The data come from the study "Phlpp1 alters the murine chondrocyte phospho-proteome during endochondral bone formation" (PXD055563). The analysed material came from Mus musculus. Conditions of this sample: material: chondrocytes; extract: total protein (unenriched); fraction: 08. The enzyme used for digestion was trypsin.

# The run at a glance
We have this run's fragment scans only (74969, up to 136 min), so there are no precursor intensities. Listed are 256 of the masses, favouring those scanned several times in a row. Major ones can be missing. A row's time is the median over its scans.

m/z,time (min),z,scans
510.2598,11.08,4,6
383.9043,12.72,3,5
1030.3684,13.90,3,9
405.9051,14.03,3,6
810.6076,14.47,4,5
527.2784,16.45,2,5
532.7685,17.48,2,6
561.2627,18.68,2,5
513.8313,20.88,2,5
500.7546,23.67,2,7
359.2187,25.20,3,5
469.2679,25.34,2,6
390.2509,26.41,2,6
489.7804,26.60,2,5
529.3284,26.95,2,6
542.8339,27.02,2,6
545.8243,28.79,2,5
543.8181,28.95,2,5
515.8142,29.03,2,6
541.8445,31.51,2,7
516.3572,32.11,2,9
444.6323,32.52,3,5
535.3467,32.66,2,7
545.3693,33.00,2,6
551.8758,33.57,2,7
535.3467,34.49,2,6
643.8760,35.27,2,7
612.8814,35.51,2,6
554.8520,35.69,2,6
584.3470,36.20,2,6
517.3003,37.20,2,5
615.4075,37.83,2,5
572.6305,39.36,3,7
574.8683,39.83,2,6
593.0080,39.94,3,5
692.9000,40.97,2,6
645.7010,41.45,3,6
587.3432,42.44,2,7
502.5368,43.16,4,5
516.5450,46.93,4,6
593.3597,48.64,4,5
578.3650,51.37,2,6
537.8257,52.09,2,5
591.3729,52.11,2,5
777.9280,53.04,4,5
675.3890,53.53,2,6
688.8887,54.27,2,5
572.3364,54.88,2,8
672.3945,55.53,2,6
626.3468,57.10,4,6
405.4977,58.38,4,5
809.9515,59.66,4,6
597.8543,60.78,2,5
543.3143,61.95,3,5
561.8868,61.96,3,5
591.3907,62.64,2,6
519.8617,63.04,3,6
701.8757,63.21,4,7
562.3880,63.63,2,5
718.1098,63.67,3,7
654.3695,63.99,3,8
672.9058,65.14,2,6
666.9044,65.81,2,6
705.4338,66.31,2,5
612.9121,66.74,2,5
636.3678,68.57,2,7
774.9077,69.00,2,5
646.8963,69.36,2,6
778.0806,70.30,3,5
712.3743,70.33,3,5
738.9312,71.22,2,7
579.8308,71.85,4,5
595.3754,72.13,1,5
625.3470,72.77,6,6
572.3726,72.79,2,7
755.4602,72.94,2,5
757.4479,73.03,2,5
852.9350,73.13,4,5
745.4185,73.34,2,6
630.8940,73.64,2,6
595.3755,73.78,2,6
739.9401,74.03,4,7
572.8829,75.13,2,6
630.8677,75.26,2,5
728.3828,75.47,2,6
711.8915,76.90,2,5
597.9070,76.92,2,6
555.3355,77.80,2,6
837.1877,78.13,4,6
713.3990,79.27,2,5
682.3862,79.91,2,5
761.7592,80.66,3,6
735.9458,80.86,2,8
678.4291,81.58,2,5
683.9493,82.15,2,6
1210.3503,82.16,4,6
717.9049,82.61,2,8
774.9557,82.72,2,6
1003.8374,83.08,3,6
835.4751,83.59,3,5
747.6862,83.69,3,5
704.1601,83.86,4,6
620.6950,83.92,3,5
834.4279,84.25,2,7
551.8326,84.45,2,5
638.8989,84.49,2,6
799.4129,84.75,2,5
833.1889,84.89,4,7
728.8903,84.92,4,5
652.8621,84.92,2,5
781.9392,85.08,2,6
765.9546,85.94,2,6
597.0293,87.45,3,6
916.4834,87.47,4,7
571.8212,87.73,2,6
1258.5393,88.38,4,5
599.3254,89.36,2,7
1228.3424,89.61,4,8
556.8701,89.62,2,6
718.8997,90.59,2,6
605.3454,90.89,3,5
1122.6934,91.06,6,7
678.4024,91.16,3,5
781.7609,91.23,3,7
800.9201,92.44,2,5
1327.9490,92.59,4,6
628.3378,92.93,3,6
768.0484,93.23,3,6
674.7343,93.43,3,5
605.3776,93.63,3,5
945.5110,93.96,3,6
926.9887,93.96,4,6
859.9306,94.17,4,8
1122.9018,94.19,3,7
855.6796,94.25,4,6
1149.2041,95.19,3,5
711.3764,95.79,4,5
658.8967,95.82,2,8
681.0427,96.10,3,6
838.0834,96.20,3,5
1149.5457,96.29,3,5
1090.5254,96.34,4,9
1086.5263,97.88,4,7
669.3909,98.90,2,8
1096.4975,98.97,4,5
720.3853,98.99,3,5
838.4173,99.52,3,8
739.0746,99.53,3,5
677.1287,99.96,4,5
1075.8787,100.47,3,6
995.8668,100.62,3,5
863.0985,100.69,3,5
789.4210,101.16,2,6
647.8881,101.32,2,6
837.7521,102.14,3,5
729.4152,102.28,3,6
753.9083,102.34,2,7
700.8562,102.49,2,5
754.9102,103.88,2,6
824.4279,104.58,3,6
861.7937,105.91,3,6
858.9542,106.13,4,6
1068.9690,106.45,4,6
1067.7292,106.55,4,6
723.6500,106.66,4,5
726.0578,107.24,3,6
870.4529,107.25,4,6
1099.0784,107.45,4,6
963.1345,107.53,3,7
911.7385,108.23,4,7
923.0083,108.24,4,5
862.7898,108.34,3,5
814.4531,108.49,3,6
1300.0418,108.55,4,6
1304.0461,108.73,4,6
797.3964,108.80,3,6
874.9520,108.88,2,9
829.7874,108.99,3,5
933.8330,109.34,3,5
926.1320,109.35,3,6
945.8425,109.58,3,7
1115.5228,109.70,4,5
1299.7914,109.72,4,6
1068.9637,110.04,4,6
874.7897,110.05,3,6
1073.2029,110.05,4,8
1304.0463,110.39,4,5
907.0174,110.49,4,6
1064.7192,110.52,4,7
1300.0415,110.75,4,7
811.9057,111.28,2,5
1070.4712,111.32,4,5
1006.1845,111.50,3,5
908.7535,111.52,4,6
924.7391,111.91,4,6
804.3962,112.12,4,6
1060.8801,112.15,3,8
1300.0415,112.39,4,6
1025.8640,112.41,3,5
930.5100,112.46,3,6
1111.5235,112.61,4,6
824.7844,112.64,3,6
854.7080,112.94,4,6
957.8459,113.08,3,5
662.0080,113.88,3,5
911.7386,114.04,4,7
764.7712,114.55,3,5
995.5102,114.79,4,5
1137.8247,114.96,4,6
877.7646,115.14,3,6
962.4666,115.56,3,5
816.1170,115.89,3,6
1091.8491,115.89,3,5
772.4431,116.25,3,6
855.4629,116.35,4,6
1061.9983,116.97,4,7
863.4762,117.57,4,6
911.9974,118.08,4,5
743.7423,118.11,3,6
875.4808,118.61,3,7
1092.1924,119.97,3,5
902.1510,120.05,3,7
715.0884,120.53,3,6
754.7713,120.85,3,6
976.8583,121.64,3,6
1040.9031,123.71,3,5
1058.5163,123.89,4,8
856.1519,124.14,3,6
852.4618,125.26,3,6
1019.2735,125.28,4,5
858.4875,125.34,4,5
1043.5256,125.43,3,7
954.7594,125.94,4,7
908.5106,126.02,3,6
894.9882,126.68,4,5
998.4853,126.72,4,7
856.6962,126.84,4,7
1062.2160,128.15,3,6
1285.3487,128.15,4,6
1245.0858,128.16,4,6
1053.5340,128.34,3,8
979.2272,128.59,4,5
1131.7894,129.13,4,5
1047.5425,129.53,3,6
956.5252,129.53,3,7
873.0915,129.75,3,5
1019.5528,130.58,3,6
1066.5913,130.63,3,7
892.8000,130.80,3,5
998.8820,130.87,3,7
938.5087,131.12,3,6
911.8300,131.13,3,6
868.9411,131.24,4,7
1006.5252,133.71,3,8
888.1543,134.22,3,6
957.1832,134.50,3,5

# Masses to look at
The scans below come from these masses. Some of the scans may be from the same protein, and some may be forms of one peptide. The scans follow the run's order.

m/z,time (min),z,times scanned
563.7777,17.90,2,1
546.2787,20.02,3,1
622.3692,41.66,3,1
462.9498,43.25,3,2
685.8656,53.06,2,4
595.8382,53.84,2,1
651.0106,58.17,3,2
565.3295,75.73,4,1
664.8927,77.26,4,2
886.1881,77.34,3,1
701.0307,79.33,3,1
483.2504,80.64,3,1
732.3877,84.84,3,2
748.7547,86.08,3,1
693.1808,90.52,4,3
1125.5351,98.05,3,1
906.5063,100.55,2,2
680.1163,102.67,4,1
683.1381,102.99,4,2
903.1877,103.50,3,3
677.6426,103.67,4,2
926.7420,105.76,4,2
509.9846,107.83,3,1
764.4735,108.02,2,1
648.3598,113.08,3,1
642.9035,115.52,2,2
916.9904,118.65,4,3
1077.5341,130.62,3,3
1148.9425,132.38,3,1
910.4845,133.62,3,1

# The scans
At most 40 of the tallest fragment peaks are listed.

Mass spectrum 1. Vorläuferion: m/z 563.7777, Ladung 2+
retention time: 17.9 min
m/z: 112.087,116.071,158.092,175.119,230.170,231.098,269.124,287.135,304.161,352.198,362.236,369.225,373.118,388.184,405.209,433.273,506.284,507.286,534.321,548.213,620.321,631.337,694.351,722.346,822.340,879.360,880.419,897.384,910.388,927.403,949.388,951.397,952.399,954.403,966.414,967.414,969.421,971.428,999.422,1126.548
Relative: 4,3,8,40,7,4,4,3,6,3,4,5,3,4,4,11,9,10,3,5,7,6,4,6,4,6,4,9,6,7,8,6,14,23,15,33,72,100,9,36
Match: [+304.2071]-GAEC[+57.0215]TER (0.99)
Source protein: Conserved oligomeric Golgi complex subunit 8 (Cog8, Q9JJA2)
Interpreted peaks: [(112.087, "imm(R-NH3)"), (158.092, "y1-NH3+"), (175.119, "y1+"), (287.135, "y2-NH3+"), (304.161, "y2+"), (362.236, "b1+"), (388.184, "y3-NH3+"), (405.209, "y3+"), (433.273, "b2+"), (534.321, "a3+"), (548.213, "y4-NH3+"), (694.351, "a4+"), (722.346, "b4+"), (1126.548, "precursor+")]

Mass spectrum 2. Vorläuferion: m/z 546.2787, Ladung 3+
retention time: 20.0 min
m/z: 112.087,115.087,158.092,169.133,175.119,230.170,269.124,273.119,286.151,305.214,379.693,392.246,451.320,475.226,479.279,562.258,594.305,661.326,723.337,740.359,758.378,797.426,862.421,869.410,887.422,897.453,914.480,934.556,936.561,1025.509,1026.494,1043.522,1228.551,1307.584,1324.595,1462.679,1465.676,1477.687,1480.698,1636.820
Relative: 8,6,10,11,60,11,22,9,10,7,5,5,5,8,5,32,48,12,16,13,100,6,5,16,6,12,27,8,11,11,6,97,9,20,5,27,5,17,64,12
Match: [+304.2071]-SSDERPVSGQDR (0.99)
Source protein: Smad nuclear-interacting protein 1 (Snip1, Q8BIZ6)
Interpreted peaks: [(112.087, "imm(R-NH3)"), (158.092, "y1-NH3+"), (175.119, "y1+"), (273.119, "y2-NH3+"), (286.151, "int. ER"), (305.214, "whole tag"), (379.693, "y7++"), (392.246, "b1+"), (475.226, "y4+"), (479.279, "b2+"), (562.258, "y5+"), (594.305, "b3+"), (661.326, "y6+"), (758.378, "y7+"), (862.421, "b5-NH3+"), (897.453, "y8-NH3+"), (914.480, "y8+"), (1025.509, "y9-H2O+"), (1026.494, "y9-NH3+"), (1043.522, "y9+"), (1228.551, "y11-NH3+"), (1636.820, "precursor+")]

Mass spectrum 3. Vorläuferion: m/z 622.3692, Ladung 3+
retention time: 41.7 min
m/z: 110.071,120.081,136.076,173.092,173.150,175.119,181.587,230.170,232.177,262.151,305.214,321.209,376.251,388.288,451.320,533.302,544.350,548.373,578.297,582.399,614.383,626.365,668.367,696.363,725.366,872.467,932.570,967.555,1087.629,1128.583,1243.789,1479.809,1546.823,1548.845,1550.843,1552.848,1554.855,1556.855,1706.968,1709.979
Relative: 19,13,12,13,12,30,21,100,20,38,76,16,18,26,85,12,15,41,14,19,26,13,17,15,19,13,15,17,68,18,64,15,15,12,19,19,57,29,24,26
Match: [+304.2071]-K[+304.2071]QQEEYK[+304.2071] (0.98)
Source protein: Ubiquitin-like modifier-activating enzyme 5 (Uba5, Q8VE47)
Interpreted peaks: [(136.076, "imm(Y)"), (305.214, "whole tag"), (451.320, "y1+"), (614.383, "y2+"), (626.365, "b5++"), (872.467, "y4+"), (1128.583, "y6+")]

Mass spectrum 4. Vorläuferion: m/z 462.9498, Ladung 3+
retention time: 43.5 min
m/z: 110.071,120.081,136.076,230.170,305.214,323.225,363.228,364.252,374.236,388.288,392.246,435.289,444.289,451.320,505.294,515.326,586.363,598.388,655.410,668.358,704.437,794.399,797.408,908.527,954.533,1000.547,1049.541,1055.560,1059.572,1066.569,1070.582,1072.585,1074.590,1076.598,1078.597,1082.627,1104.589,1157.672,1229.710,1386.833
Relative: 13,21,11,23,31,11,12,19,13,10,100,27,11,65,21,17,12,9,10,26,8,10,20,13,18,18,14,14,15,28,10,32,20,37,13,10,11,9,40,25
Match: [+304.2071]-RAAEGFK[+304.2071] (0.99)
Source protein: Protein disulfide-isomerase (P4hb, P09103)
Interpreted peaks: [(120.081, "imm(F)"), (305.214, "whole tag"), (451.320, "y1+"), (515.326, "b2-NH3+"), (586.363, "b3-NH3+"), (598.388, "y2+"), (655.410, "y3+"), (908.527, "y6-H2O+"), (1386.833, "precursor+")]

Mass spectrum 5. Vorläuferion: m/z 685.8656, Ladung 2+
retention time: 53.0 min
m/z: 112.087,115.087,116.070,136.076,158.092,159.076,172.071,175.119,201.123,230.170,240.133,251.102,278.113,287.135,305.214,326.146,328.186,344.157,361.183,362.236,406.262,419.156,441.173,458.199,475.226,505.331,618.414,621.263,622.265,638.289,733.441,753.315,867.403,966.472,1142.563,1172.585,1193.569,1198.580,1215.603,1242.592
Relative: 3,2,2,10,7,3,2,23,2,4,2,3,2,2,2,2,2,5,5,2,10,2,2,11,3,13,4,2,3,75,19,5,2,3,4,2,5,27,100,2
Match: [+304.2071]-TVIDYNGER (0.99)
Source protein: Protein disulfide-isomerase (P4hb, P09103)
Interpreted peaks: [(112.087, "imm(R-NH3)"), (136.076, "imm(Y)"), (158.092, "y1-NH3+"), (172.071, "int. NG"), (175.119, "y1+"), (278.113, "int. YN"), (287.135, "y2-NH3+"), (305.214, "whole tag"), (328.186, "int. VID"), (344.157, "y3-NH3+"), (361.183, "y3+"), (406.262, "b1+"), (458.199, "y4-NH3+"), (475.226, "y4+"), (505.331, "b2+"), (618.414, "b3+"), (621.263, "y5-NH3+"), (638.289, "y5+"), (733.441, "b4+"), (753.315, "y6+")]

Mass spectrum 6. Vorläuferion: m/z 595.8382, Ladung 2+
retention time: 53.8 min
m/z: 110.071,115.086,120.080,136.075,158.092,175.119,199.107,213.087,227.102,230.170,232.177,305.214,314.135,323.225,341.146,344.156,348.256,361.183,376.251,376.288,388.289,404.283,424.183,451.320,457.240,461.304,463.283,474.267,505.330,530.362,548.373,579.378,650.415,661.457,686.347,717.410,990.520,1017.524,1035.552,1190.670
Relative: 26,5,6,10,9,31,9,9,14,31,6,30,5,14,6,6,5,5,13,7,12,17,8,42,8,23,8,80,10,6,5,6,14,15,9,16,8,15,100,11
Match: [+304.2071]-VTPDLGER (0.99)
Source protein: BTB/POZ domain-containing protein KCTD15 (Kctd15, Q8K0E1)
Interpreted peaks: [(158.092, "y1-NH3+"), (175.119, "y1+"), (305.214, "whole tag"), (314.135, "int. TPD"), (344.156, "y3-NH3+"), (361.183, "y3+"), (376.288, "a1+"), (404.283, "b1+"), (457.240, "y4-NH3+"), (474.267, "y4+"), (505.330, "b2+"), (686.347, "y6+"), (717.410, "b4+"), (1190.670, "precursor+")]

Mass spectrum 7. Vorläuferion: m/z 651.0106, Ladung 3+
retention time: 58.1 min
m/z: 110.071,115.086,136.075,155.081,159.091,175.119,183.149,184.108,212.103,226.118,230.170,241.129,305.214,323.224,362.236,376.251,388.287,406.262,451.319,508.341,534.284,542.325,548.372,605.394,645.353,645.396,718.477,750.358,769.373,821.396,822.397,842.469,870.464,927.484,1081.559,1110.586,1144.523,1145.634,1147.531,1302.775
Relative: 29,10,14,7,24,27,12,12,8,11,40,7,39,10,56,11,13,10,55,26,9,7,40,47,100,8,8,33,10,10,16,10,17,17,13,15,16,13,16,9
Match: none found

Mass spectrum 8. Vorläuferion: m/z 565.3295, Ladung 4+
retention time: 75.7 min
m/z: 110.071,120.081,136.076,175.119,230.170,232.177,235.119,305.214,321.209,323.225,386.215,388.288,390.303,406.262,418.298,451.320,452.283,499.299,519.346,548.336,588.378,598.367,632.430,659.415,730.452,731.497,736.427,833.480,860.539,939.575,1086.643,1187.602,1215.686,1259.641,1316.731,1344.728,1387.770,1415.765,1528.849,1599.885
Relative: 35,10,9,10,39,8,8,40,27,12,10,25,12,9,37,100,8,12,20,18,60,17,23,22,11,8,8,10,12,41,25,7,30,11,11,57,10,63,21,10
Match: [+304.2071]-K[+304.2071]SN[+0.9840]FEEALAAHK[+304.2071] (0.98)
Source protein: Protein disulfide-isomerase (P4hb, P09103)
Interpreted peaks: [(110.071, "imm(H)"), (120.081, "imm(F)"), (305.214, "whole tag"), (451.320, "y1+"), (588.378, "y2+"), (659.415, "y3+"), (730.452, "y4+"), (939.575, "b3+"), (1086.643, "b4+"), (1215.686, "b5+"), (1316.731, "a6+"), (1344.728, "b6+"), (1387.770, "a7+"), (1415.765, "b7+"), (1528.849, "b8+"), (1599.885, "b9+")]

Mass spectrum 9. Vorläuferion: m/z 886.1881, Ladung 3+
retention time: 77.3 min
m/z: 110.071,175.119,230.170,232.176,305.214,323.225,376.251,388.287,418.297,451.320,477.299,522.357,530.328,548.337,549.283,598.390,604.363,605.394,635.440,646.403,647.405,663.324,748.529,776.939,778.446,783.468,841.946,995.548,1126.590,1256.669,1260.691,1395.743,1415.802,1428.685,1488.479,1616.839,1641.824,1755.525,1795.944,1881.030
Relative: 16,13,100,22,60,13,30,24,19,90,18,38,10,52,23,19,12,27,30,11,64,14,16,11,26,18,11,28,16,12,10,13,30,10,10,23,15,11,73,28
Match: [+304.2071]-LGETYK[+304.2071]DHENIIIAK[+304.2071] (0.99)
Source protein: Protein disulfide-isomerase (P4hb, P09103)
Interpreted peaks: [(110.071, "imm(H)"), (305.214, "whole tag"), (418.297, "b1+"), (451.320, "y1+"), (522.357, "y2+"), (604.363, "b3+"), (635.440, "y3+"), (748.529, "y4+"), (776.939, "b8++"), (1415.802, "b7+"), (1795.944, "b10+")]

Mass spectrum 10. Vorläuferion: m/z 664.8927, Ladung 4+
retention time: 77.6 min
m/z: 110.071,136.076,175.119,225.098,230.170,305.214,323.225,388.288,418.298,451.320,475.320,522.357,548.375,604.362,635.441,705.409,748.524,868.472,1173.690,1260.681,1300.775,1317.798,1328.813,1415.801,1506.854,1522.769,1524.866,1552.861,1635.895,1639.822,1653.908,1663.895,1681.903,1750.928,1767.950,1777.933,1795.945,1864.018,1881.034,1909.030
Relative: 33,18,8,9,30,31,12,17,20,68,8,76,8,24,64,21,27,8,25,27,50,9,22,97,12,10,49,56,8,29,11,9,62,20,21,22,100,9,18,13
Same neutral mass as scan 9, at another charge and at about the same time. Recurring here: scan 9's b1+, b3+, b7+, b10+, y1+, y2+, y3+ and y4+.
Match: [+304.2071]-LGETYK[+304.2071]DHENIIIAK[+304.2071] (0.99)
Source protein: Protein disulfide-isomerase (P4hb, P09103)
Interpreted peaks: [(110.071, "imm(H)"), (136.076, "imm(Y)"), (305.214, "whole tag"), (418.298, "b1+"), (451.320, "y1+"), (475.320, "b2+"), (522.357, "y2+"), (604.362, "b3+"), (635.441, "y3+"), (705.409, "b4+"), (748.524, "y4+"), (868.472, "b5+"), (1300.775, "b6+"), (1415.801, "b7+"), (1524.866, "a8+"), (1552.861, "b8+"), (1653.908, "a9+"), (1663.895, "b9-H2O+"), (1681.903, "b9+"), (1767.950, "a10+"), (1777.933, "b10-H2O+"), (1795.945, "b10+"), (1881.034, "a11+"), (1909.030, "b11+")]

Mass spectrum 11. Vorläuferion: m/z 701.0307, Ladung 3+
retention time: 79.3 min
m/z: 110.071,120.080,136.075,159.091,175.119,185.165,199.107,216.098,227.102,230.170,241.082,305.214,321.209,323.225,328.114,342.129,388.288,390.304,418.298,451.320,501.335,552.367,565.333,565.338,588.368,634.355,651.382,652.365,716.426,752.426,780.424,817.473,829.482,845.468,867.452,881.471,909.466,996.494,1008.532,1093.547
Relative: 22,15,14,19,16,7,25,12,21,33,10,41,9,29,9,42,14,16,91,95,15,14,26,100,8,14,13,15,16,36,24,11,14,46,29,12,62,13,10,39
Match: [+304.2071]-LM[+15.9949]SQEVPEDWDK[+304.2071] (0.99)
Source protein: Protein disulfide-isomerase (P4hb, P09103)
Interpreted peaks: [(159.091, "imm(W)"), (199.107, "int. PE-CO"), (216.098, "int. SQ"), (227.102, "int. PE"), (305.214, "whole tag"), (342.129, "int. PED"), (390.304, "a1+"), (418.298, "b1+"), (451.320, "y1+"), (501.335, "b2-CH4SO+"), (565.333, "b2+"), (588.368, "b3-CH4SO+"), (634.355, "b3-H2O+"), (652.365, "b3+"), (716.426, "b4-CH4SO+"), (752.426, "y3+"), (780.424, "b4+"), (845.468, "b5-CH4SO+"), (867.452, "y4+"), (881.471, "a5+"), (909.466, "b5+"), (996.494, "y5+"), (1008.532, "b6+"), (1093.547, "y6+")]

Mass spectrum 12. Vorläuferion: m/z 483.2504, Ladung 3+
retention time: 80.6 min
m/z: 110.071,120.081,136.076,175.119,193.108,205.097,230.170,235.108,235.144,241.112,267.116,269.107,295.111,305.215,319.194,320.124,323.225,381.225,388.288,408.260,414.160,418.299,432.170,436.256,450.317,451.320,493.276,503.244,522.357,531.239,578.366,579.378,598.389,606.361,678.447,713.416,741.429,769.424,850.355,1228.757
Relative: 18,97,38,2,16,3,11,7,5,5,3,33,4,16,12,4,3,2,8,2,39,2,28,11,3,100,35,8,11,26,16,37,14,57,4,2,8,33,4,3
Match: HMYVFGDFK[+304.2071] (0.99)
Source protein: Endoplasmic reticulum resident protein 44 (Erp44, Q9D1Q6)
Interpreted peaks: [(110.071, "imm(H)"), (120.081, "imm(F)"), (136.076, "imm(Y)"), (205.097, "int. FG"), (241.112, "a2+"), (267.116, "int. MY-CO"), (269.107, "b2+"), (295.111, "int. MY"), (305.215, "whole tag"), (320.124, "int. FGD"), (414.160, "b3-H2O+"), (432.170, "b3+"), (451.320, "y1+"), (503.244, "a4+"), (531.239, "b4+"), (598.389, "y2+"), (713.416, "y3+"), (850.355, "b7+")]

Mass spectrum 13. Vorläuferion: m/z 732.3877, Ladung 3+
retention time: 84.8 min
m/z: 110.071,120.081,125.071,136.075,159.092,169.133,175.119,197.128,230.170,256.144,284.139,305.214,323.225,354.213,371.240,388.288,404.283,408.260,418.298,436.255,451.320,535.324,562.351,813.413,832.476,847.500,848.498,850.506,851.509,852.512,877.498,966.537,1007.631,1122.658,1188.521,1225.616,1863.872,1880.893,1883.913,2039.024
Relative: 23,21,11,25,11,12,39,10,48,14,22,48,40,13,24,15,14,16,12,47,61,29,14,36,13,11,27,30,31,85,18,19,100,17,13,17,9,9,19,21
Match: [+304.2071]-MVYDMEN[+0.9840]GK[+304.2071]FPVR (0.99)
Source protein: Nicastrin (Ncstn, P57716)
Interpreted peaks: [(120.081, "imm(F)"), (136.075, "imm(Y)"), (175.119, "y1+"), (305.214, "whole tag"), (354.213, "y3-NH3+"), (371.240, "y3+"), (408.260, "a1+"), (436.255, "b1+"), (535.324, "b2+"), (813.413, "b4+"), (1007.631, "y6+"), (1122.658, "y7+"), (1188.521, "b7+")]

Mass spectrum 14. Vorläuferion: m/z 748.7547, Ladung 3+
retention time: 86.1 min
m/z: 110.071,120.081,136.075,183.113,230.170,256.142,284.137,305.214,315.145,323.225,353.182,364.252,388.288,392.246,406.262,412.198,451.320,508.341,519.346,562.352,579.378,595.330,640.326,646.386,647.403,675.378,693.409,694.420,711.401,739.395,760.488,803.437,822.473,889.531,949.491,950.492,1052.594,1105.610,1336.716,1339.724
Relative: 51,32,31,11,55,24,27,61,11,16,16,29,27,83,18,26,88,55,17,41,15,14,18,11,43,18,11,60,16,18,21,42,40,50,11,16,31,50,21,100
Match: [+304.2071]-TLQIEYHFETVQK[+304.2071] (0.99)
Source protein: Copine-1 (Cpne1, Q8C166)
Interpreted peaks: [(110.071, "imm(H)"), (120.081, "imm(F)"), (136.075, "imm(Y)"), (305.214, "whole tag"), (406.262, "b1+"), (451.320, "y1+"), (519.346, "b2+"), (562.352, "y2-NH3+"), (579.378, "y2+"), (595.330, "b7++"), (647.403, "b3+"), (760.488, "b4+"), (889.531, "b5+"), (1052.594, "b6+"), (1336.716, "b8+")]

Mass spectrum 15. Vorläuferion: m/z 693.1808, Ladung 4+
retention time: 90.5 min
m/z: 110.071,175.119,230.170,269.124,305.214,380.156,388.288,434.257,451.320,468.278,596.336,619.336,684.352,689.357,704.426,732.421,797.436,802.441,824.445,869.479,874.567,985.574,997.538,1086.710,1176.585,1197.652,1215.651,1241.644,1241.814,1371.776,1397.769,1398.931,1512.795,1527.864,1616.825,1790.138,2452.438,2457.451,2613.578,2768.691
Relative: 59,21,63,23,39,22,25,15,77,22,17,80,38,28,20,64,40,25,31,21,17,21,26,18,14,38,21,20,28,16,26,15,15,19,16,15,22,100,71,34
Match: [+304.2071]-YQLDK[+304.2071]DGVVLFK[+304.2071]K[+304.2071] (0.99)
Source protein: Protein disulfide-isomerase (P4hb, P09103)
Interpreted peaks: [(305.214, "whole tag"), (451.320, "y1+"), (468.278, "b1+"), (596.336, "b2+"), (824.445, "b4+"), (1371.776, "b6+"), (1398.931, "y7+"), (1527.864, "b8+")]

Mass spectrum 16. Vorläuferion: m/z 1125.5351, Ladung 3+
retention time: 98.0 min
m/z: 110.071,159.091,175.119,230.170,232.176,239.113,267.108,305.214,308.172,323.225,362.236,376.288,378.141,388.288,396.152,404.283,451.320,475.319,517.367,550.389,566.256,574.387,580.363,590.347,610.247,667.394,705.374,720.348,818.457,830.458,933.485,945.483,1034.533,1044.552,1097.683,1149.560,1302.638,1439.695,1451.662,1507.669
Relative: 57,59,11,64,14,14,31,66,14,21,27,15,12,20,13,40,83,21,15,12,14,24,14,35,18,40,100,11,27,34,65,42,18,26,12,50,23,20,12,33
Match: [+304.2071]-GLDDLDTDADDGWAGLHEEVDYSEK[+304.2071] picked at isotope +1 (0.99)
Source protein: Protein PRRC2B (Prrc2b, Q7TPM1)
Interpreted peaks: [(110.071, "imm(H)"), (159.091, "imm(W)"), (239.113, "int. HE-CO"), (267.108, "int. HE"), (305.214, "whole tag"), (308.172, "int. GLH"), (362.236, "b1+"), (378.141, "int. HEE-H2O"), (396.152, "int. HEE"), (451.320, "y1+"), (475.319, "b2+"), (580.363, "y2+"), (590.347, "b3+"), (667.394, "y3+"), (705.374, "b4+"), (720.348, "y9++"), (818.457, "b5+"), (830.458, "y4+"), (933.485, "b6+"), (945.483, "y5+"), (1034.533, "b7+"), (1044.552, "y6+"), (1149.560, "b8+"), (1302.638, "y8+"), (1439.695, "y9+"), (1507.669, "b12+")]

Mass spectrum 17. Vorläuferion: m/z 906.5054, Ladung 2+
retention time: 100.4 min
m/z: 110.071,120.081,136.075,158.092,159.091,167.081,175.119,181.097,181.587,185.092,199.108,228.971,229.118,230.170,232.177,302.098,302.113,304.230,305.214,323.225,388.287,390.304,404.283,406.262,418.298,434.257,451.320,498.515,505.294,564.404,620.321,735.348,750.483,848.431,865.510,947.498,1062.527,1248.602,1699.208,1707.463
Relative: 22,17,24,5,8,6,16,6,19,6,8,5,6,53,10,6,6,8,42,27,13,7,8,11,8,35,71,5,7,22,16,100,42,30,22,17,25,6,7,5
Match: [+304.2071]-EADDIVN[+0.9840]WLK[+304.2071] (0.99)
Source protein: Protein disulfide-isomerase (P4hb, P09103)
Interpreted peaks: [(159.091, "imm(W)"), (229.118, "int. DI"), (302.098, "int. ADD"), (302.113, "int. N[+0.9840]W"), (305.214, "whole tag"), (406.262, "a1+"), (434.257, "b1+"), (451.320, "y1+"), (505.294, "b2+"), (564.404, "y2+"), (620.321, "b3+"), (735.348, "b4+"), (750.483, "y3+"), (848.431, "b5+"), (865.510, "y4+"), (947.498, "b6+"), (1062.527, "b7+"), (1248.602, "b8+")]

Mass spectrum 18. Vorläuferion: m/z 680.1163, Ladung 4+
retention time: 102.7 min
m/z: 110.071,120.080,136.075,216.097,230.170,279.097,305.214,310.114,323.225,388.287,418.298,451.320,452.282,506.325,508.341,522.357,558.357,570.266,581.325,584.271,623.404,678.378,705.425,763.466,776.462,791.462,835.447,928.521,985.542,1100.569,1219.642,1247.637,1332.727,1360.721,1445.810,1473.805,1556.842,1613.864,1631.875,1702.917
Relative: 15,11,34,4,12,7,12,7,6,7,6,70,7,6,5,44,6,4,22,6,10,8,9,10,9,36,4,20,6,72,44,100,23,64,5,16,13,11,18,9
Match: [+304.2071]-FEPIHGDFLLTGAYDNTAK[+304.2071] (0.99)
Source protein: U4/U6 small nuclear ribonucleoprotein Prp4 (Prpf4, Q9DAW6)
Interpreted peaks: [(110.071, "imm(H)"), (120.080, "imm(F)"), (136.075, "imm(Y)"), (216.097, "int. NT"), (279.097, "int. YD"), (305.214, "whole tag"), (310.114, "int. HGD"), (451.320, "y1+"), (452.282, "b1+"), (522.357, "y2+"), (581.325, "b2+"), (623.404, "y3+"), (678.378, "b3+"), (763.466, "a4+"), (791.462, "b4+"), (835.447, "y5-NH3+"), (928.521, "b5+"), (985.542, "b6+"), (1100.569, "b7+"), (1219.642, "a8+"), (1247.637, "b8+"), (1332.727, "a9+"), (1360.721, "b9+"), (1445.810, "a10+"), (1473.805, "b10+"), (1556.842, "b11-H2O+"), (1613.864, "b12-H2O+"), (1631.875, "b12+"), (1702.917, "b13+")]

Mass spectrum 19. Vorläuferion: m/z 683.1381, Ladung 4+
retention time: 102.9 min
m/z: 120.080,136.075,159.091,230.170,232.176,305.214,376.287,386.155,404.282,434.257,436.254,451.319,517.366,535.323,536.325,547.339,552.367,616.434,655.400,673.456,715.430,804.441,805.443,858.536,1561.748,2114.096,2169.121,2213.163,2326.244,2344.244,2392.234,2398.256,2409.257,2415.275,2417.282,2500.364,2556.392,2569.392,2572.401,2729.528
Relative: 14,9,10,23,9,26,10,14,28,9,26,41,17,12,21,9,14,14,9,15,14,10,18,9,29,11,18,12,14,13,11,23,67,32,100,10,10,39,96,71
Match: [+304.2071]-VLVGANFEEVAFDEK[+304.2071]K[+304.2071] + a sodium ion in place of a proton (+21.982 Da) (site open) (0.40)
Source protein: Protein disulfide-isomerase (P4hb, P09103), if the peptide is right
Interpreted peaks: [(120.080, "imm(F)"), (305.214, "whole tag"), (376.287, "a1+"), (404.282, "b1+"), (451.319, "y1+"), (517.366, "b2+"), (616.434, "b3+"), (673.456, "b4+"), (858.536, "b6+"), (2114.096, "y13+"), (2213.163, "y14+"), (2326.244, "y15+"), (2729.528, "precursor+")]

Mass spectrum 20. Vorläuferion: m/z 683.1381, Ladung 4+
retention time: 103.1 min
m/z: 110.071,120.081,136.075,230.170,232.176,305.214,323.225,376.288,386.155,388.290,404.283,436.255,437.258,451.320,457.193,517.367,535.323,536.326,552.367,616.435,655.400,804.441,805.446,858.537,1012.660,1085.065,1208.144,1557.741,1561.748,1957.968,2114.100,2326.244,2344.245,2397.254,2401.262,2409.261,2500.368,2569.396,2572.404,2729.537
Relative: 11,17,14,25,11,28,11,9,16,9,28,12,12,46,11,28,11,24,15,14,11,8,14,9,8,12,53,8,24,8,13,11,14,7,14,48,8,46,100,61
Match: [+304.2071]-VLVGANFEEVAFDEK[+304.2071]K[+304.2071], carrying a sodium ion in place of a proton (+21.982 Da) at an undetermined site (0.40)
Source protein: Protein disulfide-isomerase (P4hb, P09103), if the peptide is right
Interpreted peaks: [(120.081, "imm(F)"), (305.214, "whole tag"), (376.288, "a1+"), (404.283, "b1+"), (451.320, "y1+"), (517.367, "b2+"), (616.435, "b3+"), (858.537, "b6+"), (1012.660, "y3+"), (2114.100, "y13+"), (2326.244, "y15+"), (2729.537, "precursor+")]

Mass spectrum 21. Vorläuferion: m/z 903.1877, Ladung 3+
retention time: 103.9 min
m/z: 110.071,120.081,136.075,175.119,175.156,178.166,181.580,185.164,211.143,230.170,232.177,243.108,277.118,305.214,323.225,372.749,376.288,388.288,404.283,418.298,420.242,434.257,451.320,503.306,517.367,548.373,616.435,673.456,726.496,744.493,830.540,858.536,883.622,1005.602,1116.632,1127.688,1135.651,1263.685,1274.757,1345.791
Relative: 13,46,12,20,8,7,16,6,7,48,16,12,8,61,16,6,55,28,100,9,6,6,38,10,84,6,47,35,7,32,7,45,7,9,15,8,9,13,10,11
Match: [+304.2071]-VLVGANFEEVAFDEK[+304.2071]K[+304.2071] (0.99)
Source protein: Protein disulfide-isomerase (P4hb, P09103)
Interpreted peaks: [(120.081, "imm(F)"), (243.108, "int. GAN"), (277.118, "int. FE"), (305.214, "whole tag"), (376.288, "a1+"), (404.283, "b1+"), (451.320, "y1+"), (517.367, "b2+"), (616.435, "b3+"), (673.456, "b4+"), (744.493, "b5+"), (830.540, "a6+"), (858.536, "b6+"), (883.622, "y2+"), (1005.602, "b7+"), (1116.632, "b8-H2O+"), (1127.688, "y4+"), (1263.685, "b9+"), (1274.757, "y5+"), (1345.791, "y6+")]

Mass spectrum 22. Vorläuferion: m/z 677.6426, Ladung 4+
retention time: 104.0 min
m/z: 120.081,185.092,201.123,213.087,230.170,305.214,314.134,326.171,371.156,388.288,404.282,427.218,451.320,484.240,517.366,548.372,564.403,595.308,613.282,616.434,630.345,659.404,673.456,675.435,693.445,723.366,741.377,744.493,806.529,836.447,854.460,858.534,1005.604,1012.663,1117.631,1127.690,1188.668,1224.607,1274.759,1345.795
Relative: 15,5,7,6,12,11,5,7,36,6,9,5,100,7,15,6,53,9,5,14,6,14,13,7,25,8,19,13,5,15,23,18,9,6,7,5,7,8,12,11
The same neutral mass as scan 21, in a different charge state and at about the same time. The peaks in common include that scan's b4+, b5+, b6+, b7+, y1+, y4+, y5+ and y6+.
Match: [+304.2071]-VLVGANFEEVAFDEK[+304.2071]K[+304.2071] (0.99)
Source protein: Protein disulfide-isomerase (P4hb, P09103)
Interpreted peaks: [(120.081, "imm(F)"), (305.214, "whole tag"), (404.282, "b1+"), (451.320, "y1+"), (517.366, "b2+"), (616.434, "b3+"), (673.456, "b4+"), (744.493, "b5+"), (858.534, "b6+"), (1005.604, "b7+"), (1012.663, "y3+"), (1127.690, "y4+"), (1274.759, "y5+"), (1345.795, "y6+")]

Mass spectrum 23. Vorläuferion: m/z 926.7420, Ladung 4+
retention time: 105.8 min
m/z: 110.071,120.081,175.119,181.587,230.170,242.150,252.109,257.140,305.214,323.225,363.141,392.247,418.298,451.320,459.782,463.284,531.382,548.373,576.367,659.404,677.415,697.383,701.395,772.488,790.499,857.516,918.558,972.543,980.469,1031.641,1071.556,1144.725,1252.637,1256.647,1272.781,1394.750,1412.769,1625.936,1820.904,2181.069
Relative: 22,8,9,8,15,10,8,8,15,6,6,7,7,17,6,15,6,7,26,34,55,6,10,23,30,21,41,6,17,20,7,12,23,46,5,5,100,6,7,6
Match: [+304.2071]-SALTIQLIQNHFVDEYDPTIEDSYRK[+304.2071] (0.99)
Source protein: GTPase KRas (Kras, P32883) (or a close relative)
Interpreted peaks: [(110.071, "imm(H)"), (120.081, "imm(F)"), (242.150, "int. IQ"), (252.109, "int. NH"), (305.214, "whole tag"), (392.247, "b1+"), (451.320, "y1+"), (463.284, "b2+"), (548.373, "a3+"), (576.367, "b3+"), (659.404, "b4-H2O+"), (677.415, "b4+"), (772.488, "b5-H2O+"), (790.499, "b5+"), (857.516, "y4+"), (918.558, "b6+"), (972.543, "y5+"), (1031.641, "b7+"), (1144.725, "b8+"), (1272.781, "b9+"), (1394.750, "y9-H2O+"), (1412.769, "y9+"), (2181.069, "y15+")]

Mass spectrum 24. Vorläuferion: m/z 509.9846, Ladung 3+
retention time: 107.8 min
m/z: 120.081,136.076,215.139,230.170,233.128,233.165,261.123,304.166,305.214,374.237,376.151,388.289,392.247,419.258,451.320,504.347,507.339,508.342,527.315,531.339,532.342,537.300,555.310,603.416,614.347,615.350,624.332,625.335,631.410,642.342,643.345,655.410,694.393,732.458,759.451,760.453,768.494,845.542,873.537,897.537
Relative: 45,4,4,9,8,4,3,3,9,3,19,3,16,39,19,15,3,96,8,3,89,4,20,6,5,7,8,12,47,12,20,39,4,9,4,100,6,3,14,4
Match: [+304.2071]-NLVELFGK[+304.2071] (0.99)
Source protein: Integral membrane protein 2A (Itm2a, Q61500)
Interpreted peaks: [(120.081, "imm(F)"), (305.214, "whole tag"), (419.258, "b1+"), (451.320, "y1+"), (504.347, "a2+"), (508.342, "y2+"), (532.342, "b2+"), (603.416, "a3+"), (631.410, "b3+"), (655.410, "y3+"), (732.458, "a4+"), (760.453, "b4+"), (768.494, "y4+"), (845.542, "a5+"), (873.537, "b5+"), (897.537, "y5+")]

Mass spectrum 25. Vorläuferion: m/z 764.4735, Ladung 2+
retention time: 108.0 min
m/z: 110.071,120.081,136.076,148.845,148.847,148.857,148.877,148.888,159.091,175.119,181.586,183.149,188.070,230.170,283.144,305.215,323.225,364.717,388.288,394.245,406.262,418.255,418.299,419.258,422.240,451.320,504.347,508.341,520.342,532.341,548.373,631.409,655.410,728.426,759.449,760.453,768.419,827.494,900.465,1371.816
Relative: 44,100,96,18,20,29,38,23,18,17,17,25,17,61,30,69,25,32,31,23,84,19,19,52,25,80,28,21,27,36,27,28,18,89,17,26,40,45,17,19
Same neutral mass as scan 24, at another charge and at about the same time. Shared peaks include that scan's b1+, b2+, b3+, b4+, y1+, y2+ and y3+.
Match: [+304.2071]-NLVELFGK[+304.2071] (0.99)
Source protein: Integral membrane protein 2A (Itm2a, Q61500)
Interpreted peaks: [(120.081, "imm(F)"), (305.215, "whole tag"), (419.258, "b1+"), (451.320, "y1+"), (504.347, "a2+"), (508.341, "y2+"), (532.341, "b2+"), (631.409, "b3+"), (655.410, "y3+"), (760.453, "b4+")]

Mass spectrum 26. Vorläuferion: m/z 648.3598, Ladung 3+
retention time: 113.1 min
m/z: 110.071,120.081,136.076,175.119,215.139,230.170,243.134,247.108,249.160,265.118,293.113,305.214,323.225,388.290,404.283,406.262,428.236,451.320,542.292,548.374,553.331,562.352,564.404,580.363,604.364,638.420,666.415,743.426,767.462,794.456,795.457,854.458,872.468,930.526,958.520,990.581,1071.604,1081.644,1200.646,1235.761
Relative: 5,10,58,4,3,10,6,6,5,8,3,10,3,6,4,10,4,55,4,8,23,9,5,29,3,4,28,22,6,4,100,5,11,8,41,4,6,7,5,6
Match: [+304.2071]-TFLEYLEYEK[+304.2071] (0.99)
Source protein: Rab3 GTPase-activating protein non-catalytic subunit (Rab3gap2, Q8BMG7)
Interpreted peaks: [(120.081, "imm(F)"), (136.076, "imm(Y)"), (215.139, "int. LE-CO"), (243.134, "int. LE"), (265.118, "int. EY-CO"), (293.113, "int. EY"), (305.214, "whole tag"), (406.262, "b1+"), (451.320, "y1+"), (553.331, "b2+"), (562.352, "y2-H2O+"), (580.363, "y2+"), (638.420, "a3+"), (666.415, "b3+"), (743.426, "y3+"), (767.462, "a4+"), (795.457, "b4+"), (854.458, "y4-H2O+"), (872.468, "y4+"), (930.526, "a5+"), (958.520, "b5+"), (1071.604, "b6+"), (1200.646, "b7+")]

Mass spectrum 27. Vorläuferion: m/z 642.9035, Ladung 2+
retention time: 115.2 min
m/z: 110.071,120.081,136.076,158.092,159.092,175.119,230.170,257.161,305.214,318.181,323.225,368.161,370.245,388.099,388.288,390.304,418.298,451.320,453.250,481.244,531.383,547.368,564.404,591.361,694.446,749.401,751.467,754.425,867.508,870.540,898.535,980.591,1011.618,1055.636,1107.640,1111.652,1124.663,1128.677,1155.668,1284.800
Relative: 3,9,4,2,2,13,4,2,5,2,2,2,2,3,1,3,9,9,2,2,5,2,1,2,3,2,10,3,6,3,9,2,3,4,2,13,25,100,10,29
Match: [+304.2071]-LLYGFLVR (0.99)
Source protein: Nicastrin (Ncstn, P57716)
Interpreted peaks: [(120.081, "imm(F)"), (136.076, "imm(Y)"), (158.092, "y1-NH3+"), (175.119, "y1+"), (257.161, "y2-NH3+"), (305.214, "whole tag"), (318.181, "int. GFL"), (368.161, "int. YGF"), (370.245, "y3-NH3+"), (390.304, "a1+"), (418.298, "b1+"), (481.244, "int. LYGF"), (531.383, "b2+"), (591.361, "y5+"), (694.446, "b3+"), (751.467, "b4+"), (754.425, "y6+"), (867.508, "y7+"), (870.540, "a5+"), (898.535, "b5+"), (1011.618, "b6+"), (1284.800, "precursor+")]

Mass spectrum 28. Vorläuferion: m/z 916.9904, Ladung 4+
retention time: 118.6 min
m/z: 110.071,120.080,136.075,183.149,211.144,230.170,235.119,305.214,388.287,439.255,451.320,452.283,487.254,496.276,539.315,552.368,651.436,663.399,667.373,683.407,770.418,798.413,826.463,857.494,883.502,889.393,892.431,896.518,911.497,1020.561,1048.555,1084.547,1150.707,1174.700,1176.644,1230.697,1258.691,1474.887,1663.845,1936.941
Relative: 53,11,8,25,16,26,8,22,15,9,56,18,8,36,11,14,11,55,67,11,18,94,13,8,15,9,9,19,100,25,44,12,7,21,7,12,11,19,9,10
Match: [+304.2071]-FSQMLHPIFEEASDVIK[+304.2071]EEYPDK[+304.2071] (0.99)
Source protein: Endoplasmic reticulum resident protein 44 (Erp44, Q9D1Q6)
Interpreted peaks: [(110.071, "imm(H)"), (120.080, "imm(F)"), (136.075, "imm(Y)"), (183.149, "int. PI-CO"), (211.144, "int. PI"), (235.119, "int. HP"), (305.214, "whole tag"), (451.320, "y1+"), (452.283, "b1+"), (487.254, "int. PIFE"), (539.315, "b2+"), (663.399, "y3+"), (667.373, "b3+"), (770.418, "a4+"), (798.413, "b4+"), (826.463, "y4+"), (883.502, "a5+"), (911.497, "b5+"), (1020.561, "a6+"), (1048.555, "b6+"), (1084.547, "y6+"), (1230.697, "a8+"), (1258.691, "b8+"), (1663.845, "b11+"), (1936.941, "b14+")]

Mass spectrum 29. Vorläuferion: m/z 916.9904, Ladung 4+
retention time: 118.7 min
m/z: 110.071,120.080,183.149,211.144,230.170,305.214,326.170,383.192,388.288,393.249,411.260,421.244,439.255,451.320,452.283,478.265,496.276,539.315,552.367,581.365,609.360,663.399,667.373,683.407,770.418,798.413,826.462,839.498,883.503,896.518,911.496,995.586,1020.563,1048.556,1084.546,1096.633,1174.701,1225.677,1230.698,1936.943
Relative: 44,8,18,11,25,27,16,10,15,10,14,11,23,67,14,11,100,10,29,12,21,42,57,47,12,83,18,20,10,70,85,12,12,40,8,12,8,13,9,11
The same precursor as scan 28 and at about the same time. Shared peaks include that scan's b4+, b5+, b6+, b14+, y1+, y3+, y4+ and y6+.
Match: [+304.2071]-FSQMLHPIFEEASDVIK[+304.2071]EEYPDK[+304.2071] (0.99)
Source protein: Endoplasmic reticulum resident protein 44 (Erp44, Q9D1Q6)
Interpreted peaks: [(110.071, "imm(H)"), (120.080, "imm(F)"), (183.149, "int. PI-CO"), (211.144, "int. PI"), (305.214, "whole tag"), (451.320, "y1+"), (452.283, "b1+"), (539.315, "b2+"), (663.399, "y3+"), (667.373, "b3+"), (770.418, "a4+"), (798.413, "b4+"), (826.462, "y4+"), (883.503, "a5+"), (911.496, "b5+"), (1020.563, "a6+"), (1048.556, "b6+"), (1084.546, "y6+"), (1936.943, "b14+")]

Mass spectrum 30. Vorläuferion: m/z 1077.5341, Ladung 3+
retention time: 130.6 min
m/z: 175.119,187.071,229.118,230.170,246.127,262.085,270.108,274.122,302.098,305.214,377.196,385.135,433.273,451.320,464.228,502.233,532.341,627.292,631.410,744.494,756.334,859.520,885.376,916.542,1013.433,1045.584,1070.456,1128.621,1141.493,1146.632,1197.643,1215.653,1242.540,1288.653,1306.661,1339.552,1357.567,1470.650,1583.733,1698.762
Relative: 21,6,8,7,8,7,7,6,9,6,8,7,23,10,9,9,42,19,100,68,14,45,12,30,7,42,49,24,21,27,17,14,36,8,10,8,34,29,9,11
Match: [+304.2071]-QVVIDGETC[+57.0215]LLDILDTAGQEEYSAMR (0.99)
Source protein: GTPase KRas (Kras, P32883) (or a close relative)
Interpreted peaks: [(175.119, "y1+"), (187.071, "int. GE"), (229.118, "int. ID"), (246.127, "int. C[+57.0215]L-CO"), (262.085, "int. TC[+57.0215]"), (274.122, "int. C[+57.0215]L"), (302.098, "int. DGE"), (305.214, "whole tag"), (377.196, "y3+"), (433.273, "b1+"), (464.228, "y4+"), (502.233, "int. C[+57.0215]LLD"), (532.341, "b2+"), (627.292, "y5+"), (631.410, "b3+"), (744.494, "b4+"), (756.334, "y6+"), (859.520, "b5+"), (885.376, "y7+"), (916.542, "b6+"), (1013.433, "y8+"), (1045.584, "b7+"), (1070.456, "y9+"), (1128.621, "b8-H2O+"), (1141.493, "y10+"), (1146.632, "b8+"), (1242.540, "y11+"), (1288.653, "b9-H2O+"), (1306.661, "b9+"), (1339.552, "y12-H2O+"), (1357.567, "y12+"), (1470.650, "y13+"), (1583.733, "y14+"), (1698.762, "y15+")]

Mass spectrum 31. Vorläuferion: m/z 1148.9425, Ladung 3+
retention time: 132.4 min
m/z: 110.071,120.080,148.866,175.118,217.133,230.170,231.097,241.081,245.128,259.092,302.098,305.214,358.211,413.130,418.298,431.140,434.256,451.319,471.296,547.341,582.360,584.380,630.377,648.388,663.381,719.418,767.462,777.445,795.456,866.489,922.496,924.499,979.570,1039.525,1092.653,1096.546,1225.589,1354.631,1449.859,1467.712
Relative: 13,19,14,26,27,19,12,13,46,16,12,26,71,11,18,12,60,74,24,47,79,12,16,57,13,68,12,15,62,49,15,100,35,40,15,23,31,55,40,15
Match: [+304.2071]-EITFENGEELTEEGLPFLILFHMK[+304.2071] (0.99)
Source protein: Endoplasmic reticulum resident protein 44 (Erp44, Q9D1Q6)
Interpreted peaks: [(110.071, "imm(H)"), (120.080, "imm(F)"), (217.133, "int. PF-CO"), (231.097, "int. TE"), (241.081, "int. EE-H2O"), (245.128, "int. PF"), (259.092, "int. EE"), (305.214, "whole tag"), (358.211, "int. LPF"), (434.256, "b1+"), (451.319, "y1+"), (471.296, "int. LPFL"), (547.341, "b2+"), (582.360, "y2+"), (584.380, "int. PFLIL"), (630.377, "b3-H2O+"), (648.388, "b3+"), (719.418, "y3+"), (767.462, "a4+"), (777.445, "b4-H2O+"), (795.456, "b4+"), (866.489, "y4+"), (924.499, "b5+"), (979.570, "y5+"), (1092.653, "y6+"), (1449.859, "y9+")]

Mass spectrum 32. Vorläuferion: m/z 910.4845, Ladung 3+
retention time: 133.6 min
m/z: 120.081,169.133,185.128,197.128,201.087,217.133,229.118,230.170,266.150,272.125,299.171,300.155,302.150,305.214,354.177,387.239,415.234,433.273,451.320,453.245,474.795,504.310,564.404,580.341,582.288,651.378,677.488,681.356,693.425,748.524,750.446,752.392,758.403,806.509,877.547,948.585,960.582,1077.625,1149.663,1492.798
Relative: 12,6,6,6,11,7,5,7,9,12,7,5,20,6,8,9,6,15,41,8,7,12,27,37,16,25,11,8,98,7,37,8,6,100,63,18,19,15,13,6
Match: [+304.2071]-QFLLAAEAIDDIPFGITSNSGVF (0.90)
Source protein: Protein disulfide-isomerase (P4hb, P09103)
Interpreted peaks: [(120.081, "imm(F)"), (185.128, "int. LA"), (201.087, "int. AE"), (229.118, "int. ID"), (272.125, "int. AAE"), (300.155, "int. AID"), (302.150, "int. PFG"), (305.214, "whole tag"), (415.234, "int. IPFG"), (433.273, "b1+"), (580.341, "b2+"), (693.425, "b3+"), (806.509, "b4+"), (877.547, "b5+"), (948.585, "b6+"), (1077.625, "b7+")]

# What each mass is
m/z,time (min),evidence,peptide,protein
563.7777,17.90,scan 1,[+304.2071]-GAEC[+57.0215]TER,Cog8
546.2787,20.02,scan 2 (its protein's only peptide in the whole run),[+304.2071]-SSDERPVSGQDR,Snip1 (rests on one peptide)
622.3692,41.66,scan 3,[+304.2071]-K[+304.2071]QQEEYK[+304.2071],Uba5
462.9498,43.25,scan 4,[+304.2071]-RAAEGFK[+304.2071],P4hb
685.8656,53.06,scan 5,[+304.2071]-TVIDYNGER,P4hb
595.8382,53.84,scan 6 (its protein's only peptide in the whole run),[+304.2071]-VTPDLGER,Kctd15 (rests on one peptide)
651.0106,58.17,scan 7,no label,-
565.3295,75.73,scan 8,[+304.2071]-K[+304.2071]SN[+0.9840]FEEALAAHK[+304.2071],P4hb
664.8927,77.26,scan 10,[+304.2071]-LGETYK[+304.2071]DHENIIIAK[+304.2071],P4hb
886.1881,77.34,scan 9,[+304.2071]-LGETYK[+304.2071]DHENIIIAK[+304.2071],P4hb
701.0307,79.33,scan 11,[+304.2071]-LM[+15.9949]SQEVPEDWDK[+304.2071],P4hb
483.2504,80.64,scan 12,HMYVFGDFK[+304.2071],Erp44
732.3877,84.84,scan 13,[+304.2071]-MVYDMEN[+0.9840]GK[+304.2071]FPVR,Ncstn
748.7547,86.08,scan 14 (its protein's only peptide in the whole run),[+304.2071]-TLQIEYHFETVQK[+304.2071],Cpne1 (rests on one peptide)
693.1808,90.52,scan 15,[+304.2071]-YQLDK[+304.2071]DGVVLFK[+304.2071]K[+304.2071],P4hb
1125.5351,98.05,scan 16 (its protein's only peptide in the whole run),[+304.2071]-GLDDLDTDADDGWAGLHEEVDYSEK[+304.2071] picked at isotope +1,Prrc2b (rests on one peptide)
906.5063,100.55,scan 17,[+304.2071]-EADDIVN[+0.9840]WLK[+304.2071],P4hb
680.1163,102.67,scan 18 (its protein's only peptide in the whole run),[+304.2071]-FEPIHGDFLLTGAYDNTAK[+304.2071],Prpf4 (rests on one peptide)
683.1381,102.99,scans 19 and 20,"[+304.2071]-VLVGANFEEVAFDEK[+304.2071]K[+304.2071], carrying a sodium ion in place of a proton (+21.982 Da) at an undetermined site (only a guess)","P4hb, if the peptide is right"
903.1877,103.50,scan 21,[+304.2071]-VLVGANFEEVAFDEK[+304.2071]K[+304.2071],P4hb
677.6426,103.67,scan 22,[+304.2071]-VLVGANFEEVAFDEK[+304.2071]K[+304.2071],P4hb
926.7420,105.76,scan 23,[+304.2071]-SALTIQLIQNHFVDEYDPTIEDSYRK[+304.2071],Kras (or a close relative)
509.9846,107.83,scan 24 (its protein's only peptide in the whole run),[+304.2071]-NLVELFGK[+304.2071],Itm2a (rests on one peptide)
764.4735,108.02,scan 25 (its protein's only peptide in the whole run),[+304.2071]-NLVELFGK[+304.2071],Itm2a (rests on one peptide)
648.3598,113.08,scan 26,[+304.2071]-TFLEYLEYEK[+304.2071],Rab3gap2
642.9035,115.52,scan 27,[+304.2071]-LLYGFLVR,Ncstn
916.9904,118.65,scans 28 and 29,[+304.2071]-FSQMLHPIFEEASDVIK[+304.2071]EEYPDK[+304.2071],Erp44
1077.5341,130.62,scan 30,[+304.2071]-QVVIDGETC[+57.0215]LLDILDTAGQEEYSAMR,Kras (or a close relative)
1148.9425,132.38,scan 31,[+304.2071]-EITFENGEELTEEGLPFLILFHMK[+304.2071],Erp44
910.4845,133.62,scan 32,[+304.2071]-QFLLAAEAIDDIPFGITSNSGVF,P4hb

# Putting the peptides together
- Scans 4, 5, 8, 9, 10, 11, 15, 17, 21, 22 and 32: 9 peptides of Protein disulfide-isomerase (P4hb, P09103). These scans cover residues 33-44, 123-132, 173-195, 198-210, 279-285, 357-368, 373-388, 412-426 and 455-463 of its 509 residues. Scans 19 and 20 may belong here too.
- Scans 12, 28, 29 and 31: 3 peptides of Endoplasmic reticulum resident protein 44 (Erp44, Q9D1Q6). These scans cover residues 60-82, 247-270 and 328-336 of its 406 residues.
- Scans 13 and 27: 2 peptides of Nicastrin (Ncstn, P57716). These scans cover residues 342-354 and 520-527 of its 708 residues.
- Scans 23 and 30: 2 peptides of GTPase KRas (Kras, P32883). These scans cover residues 17-68 of its 189 residues. Each could also come from a close relative.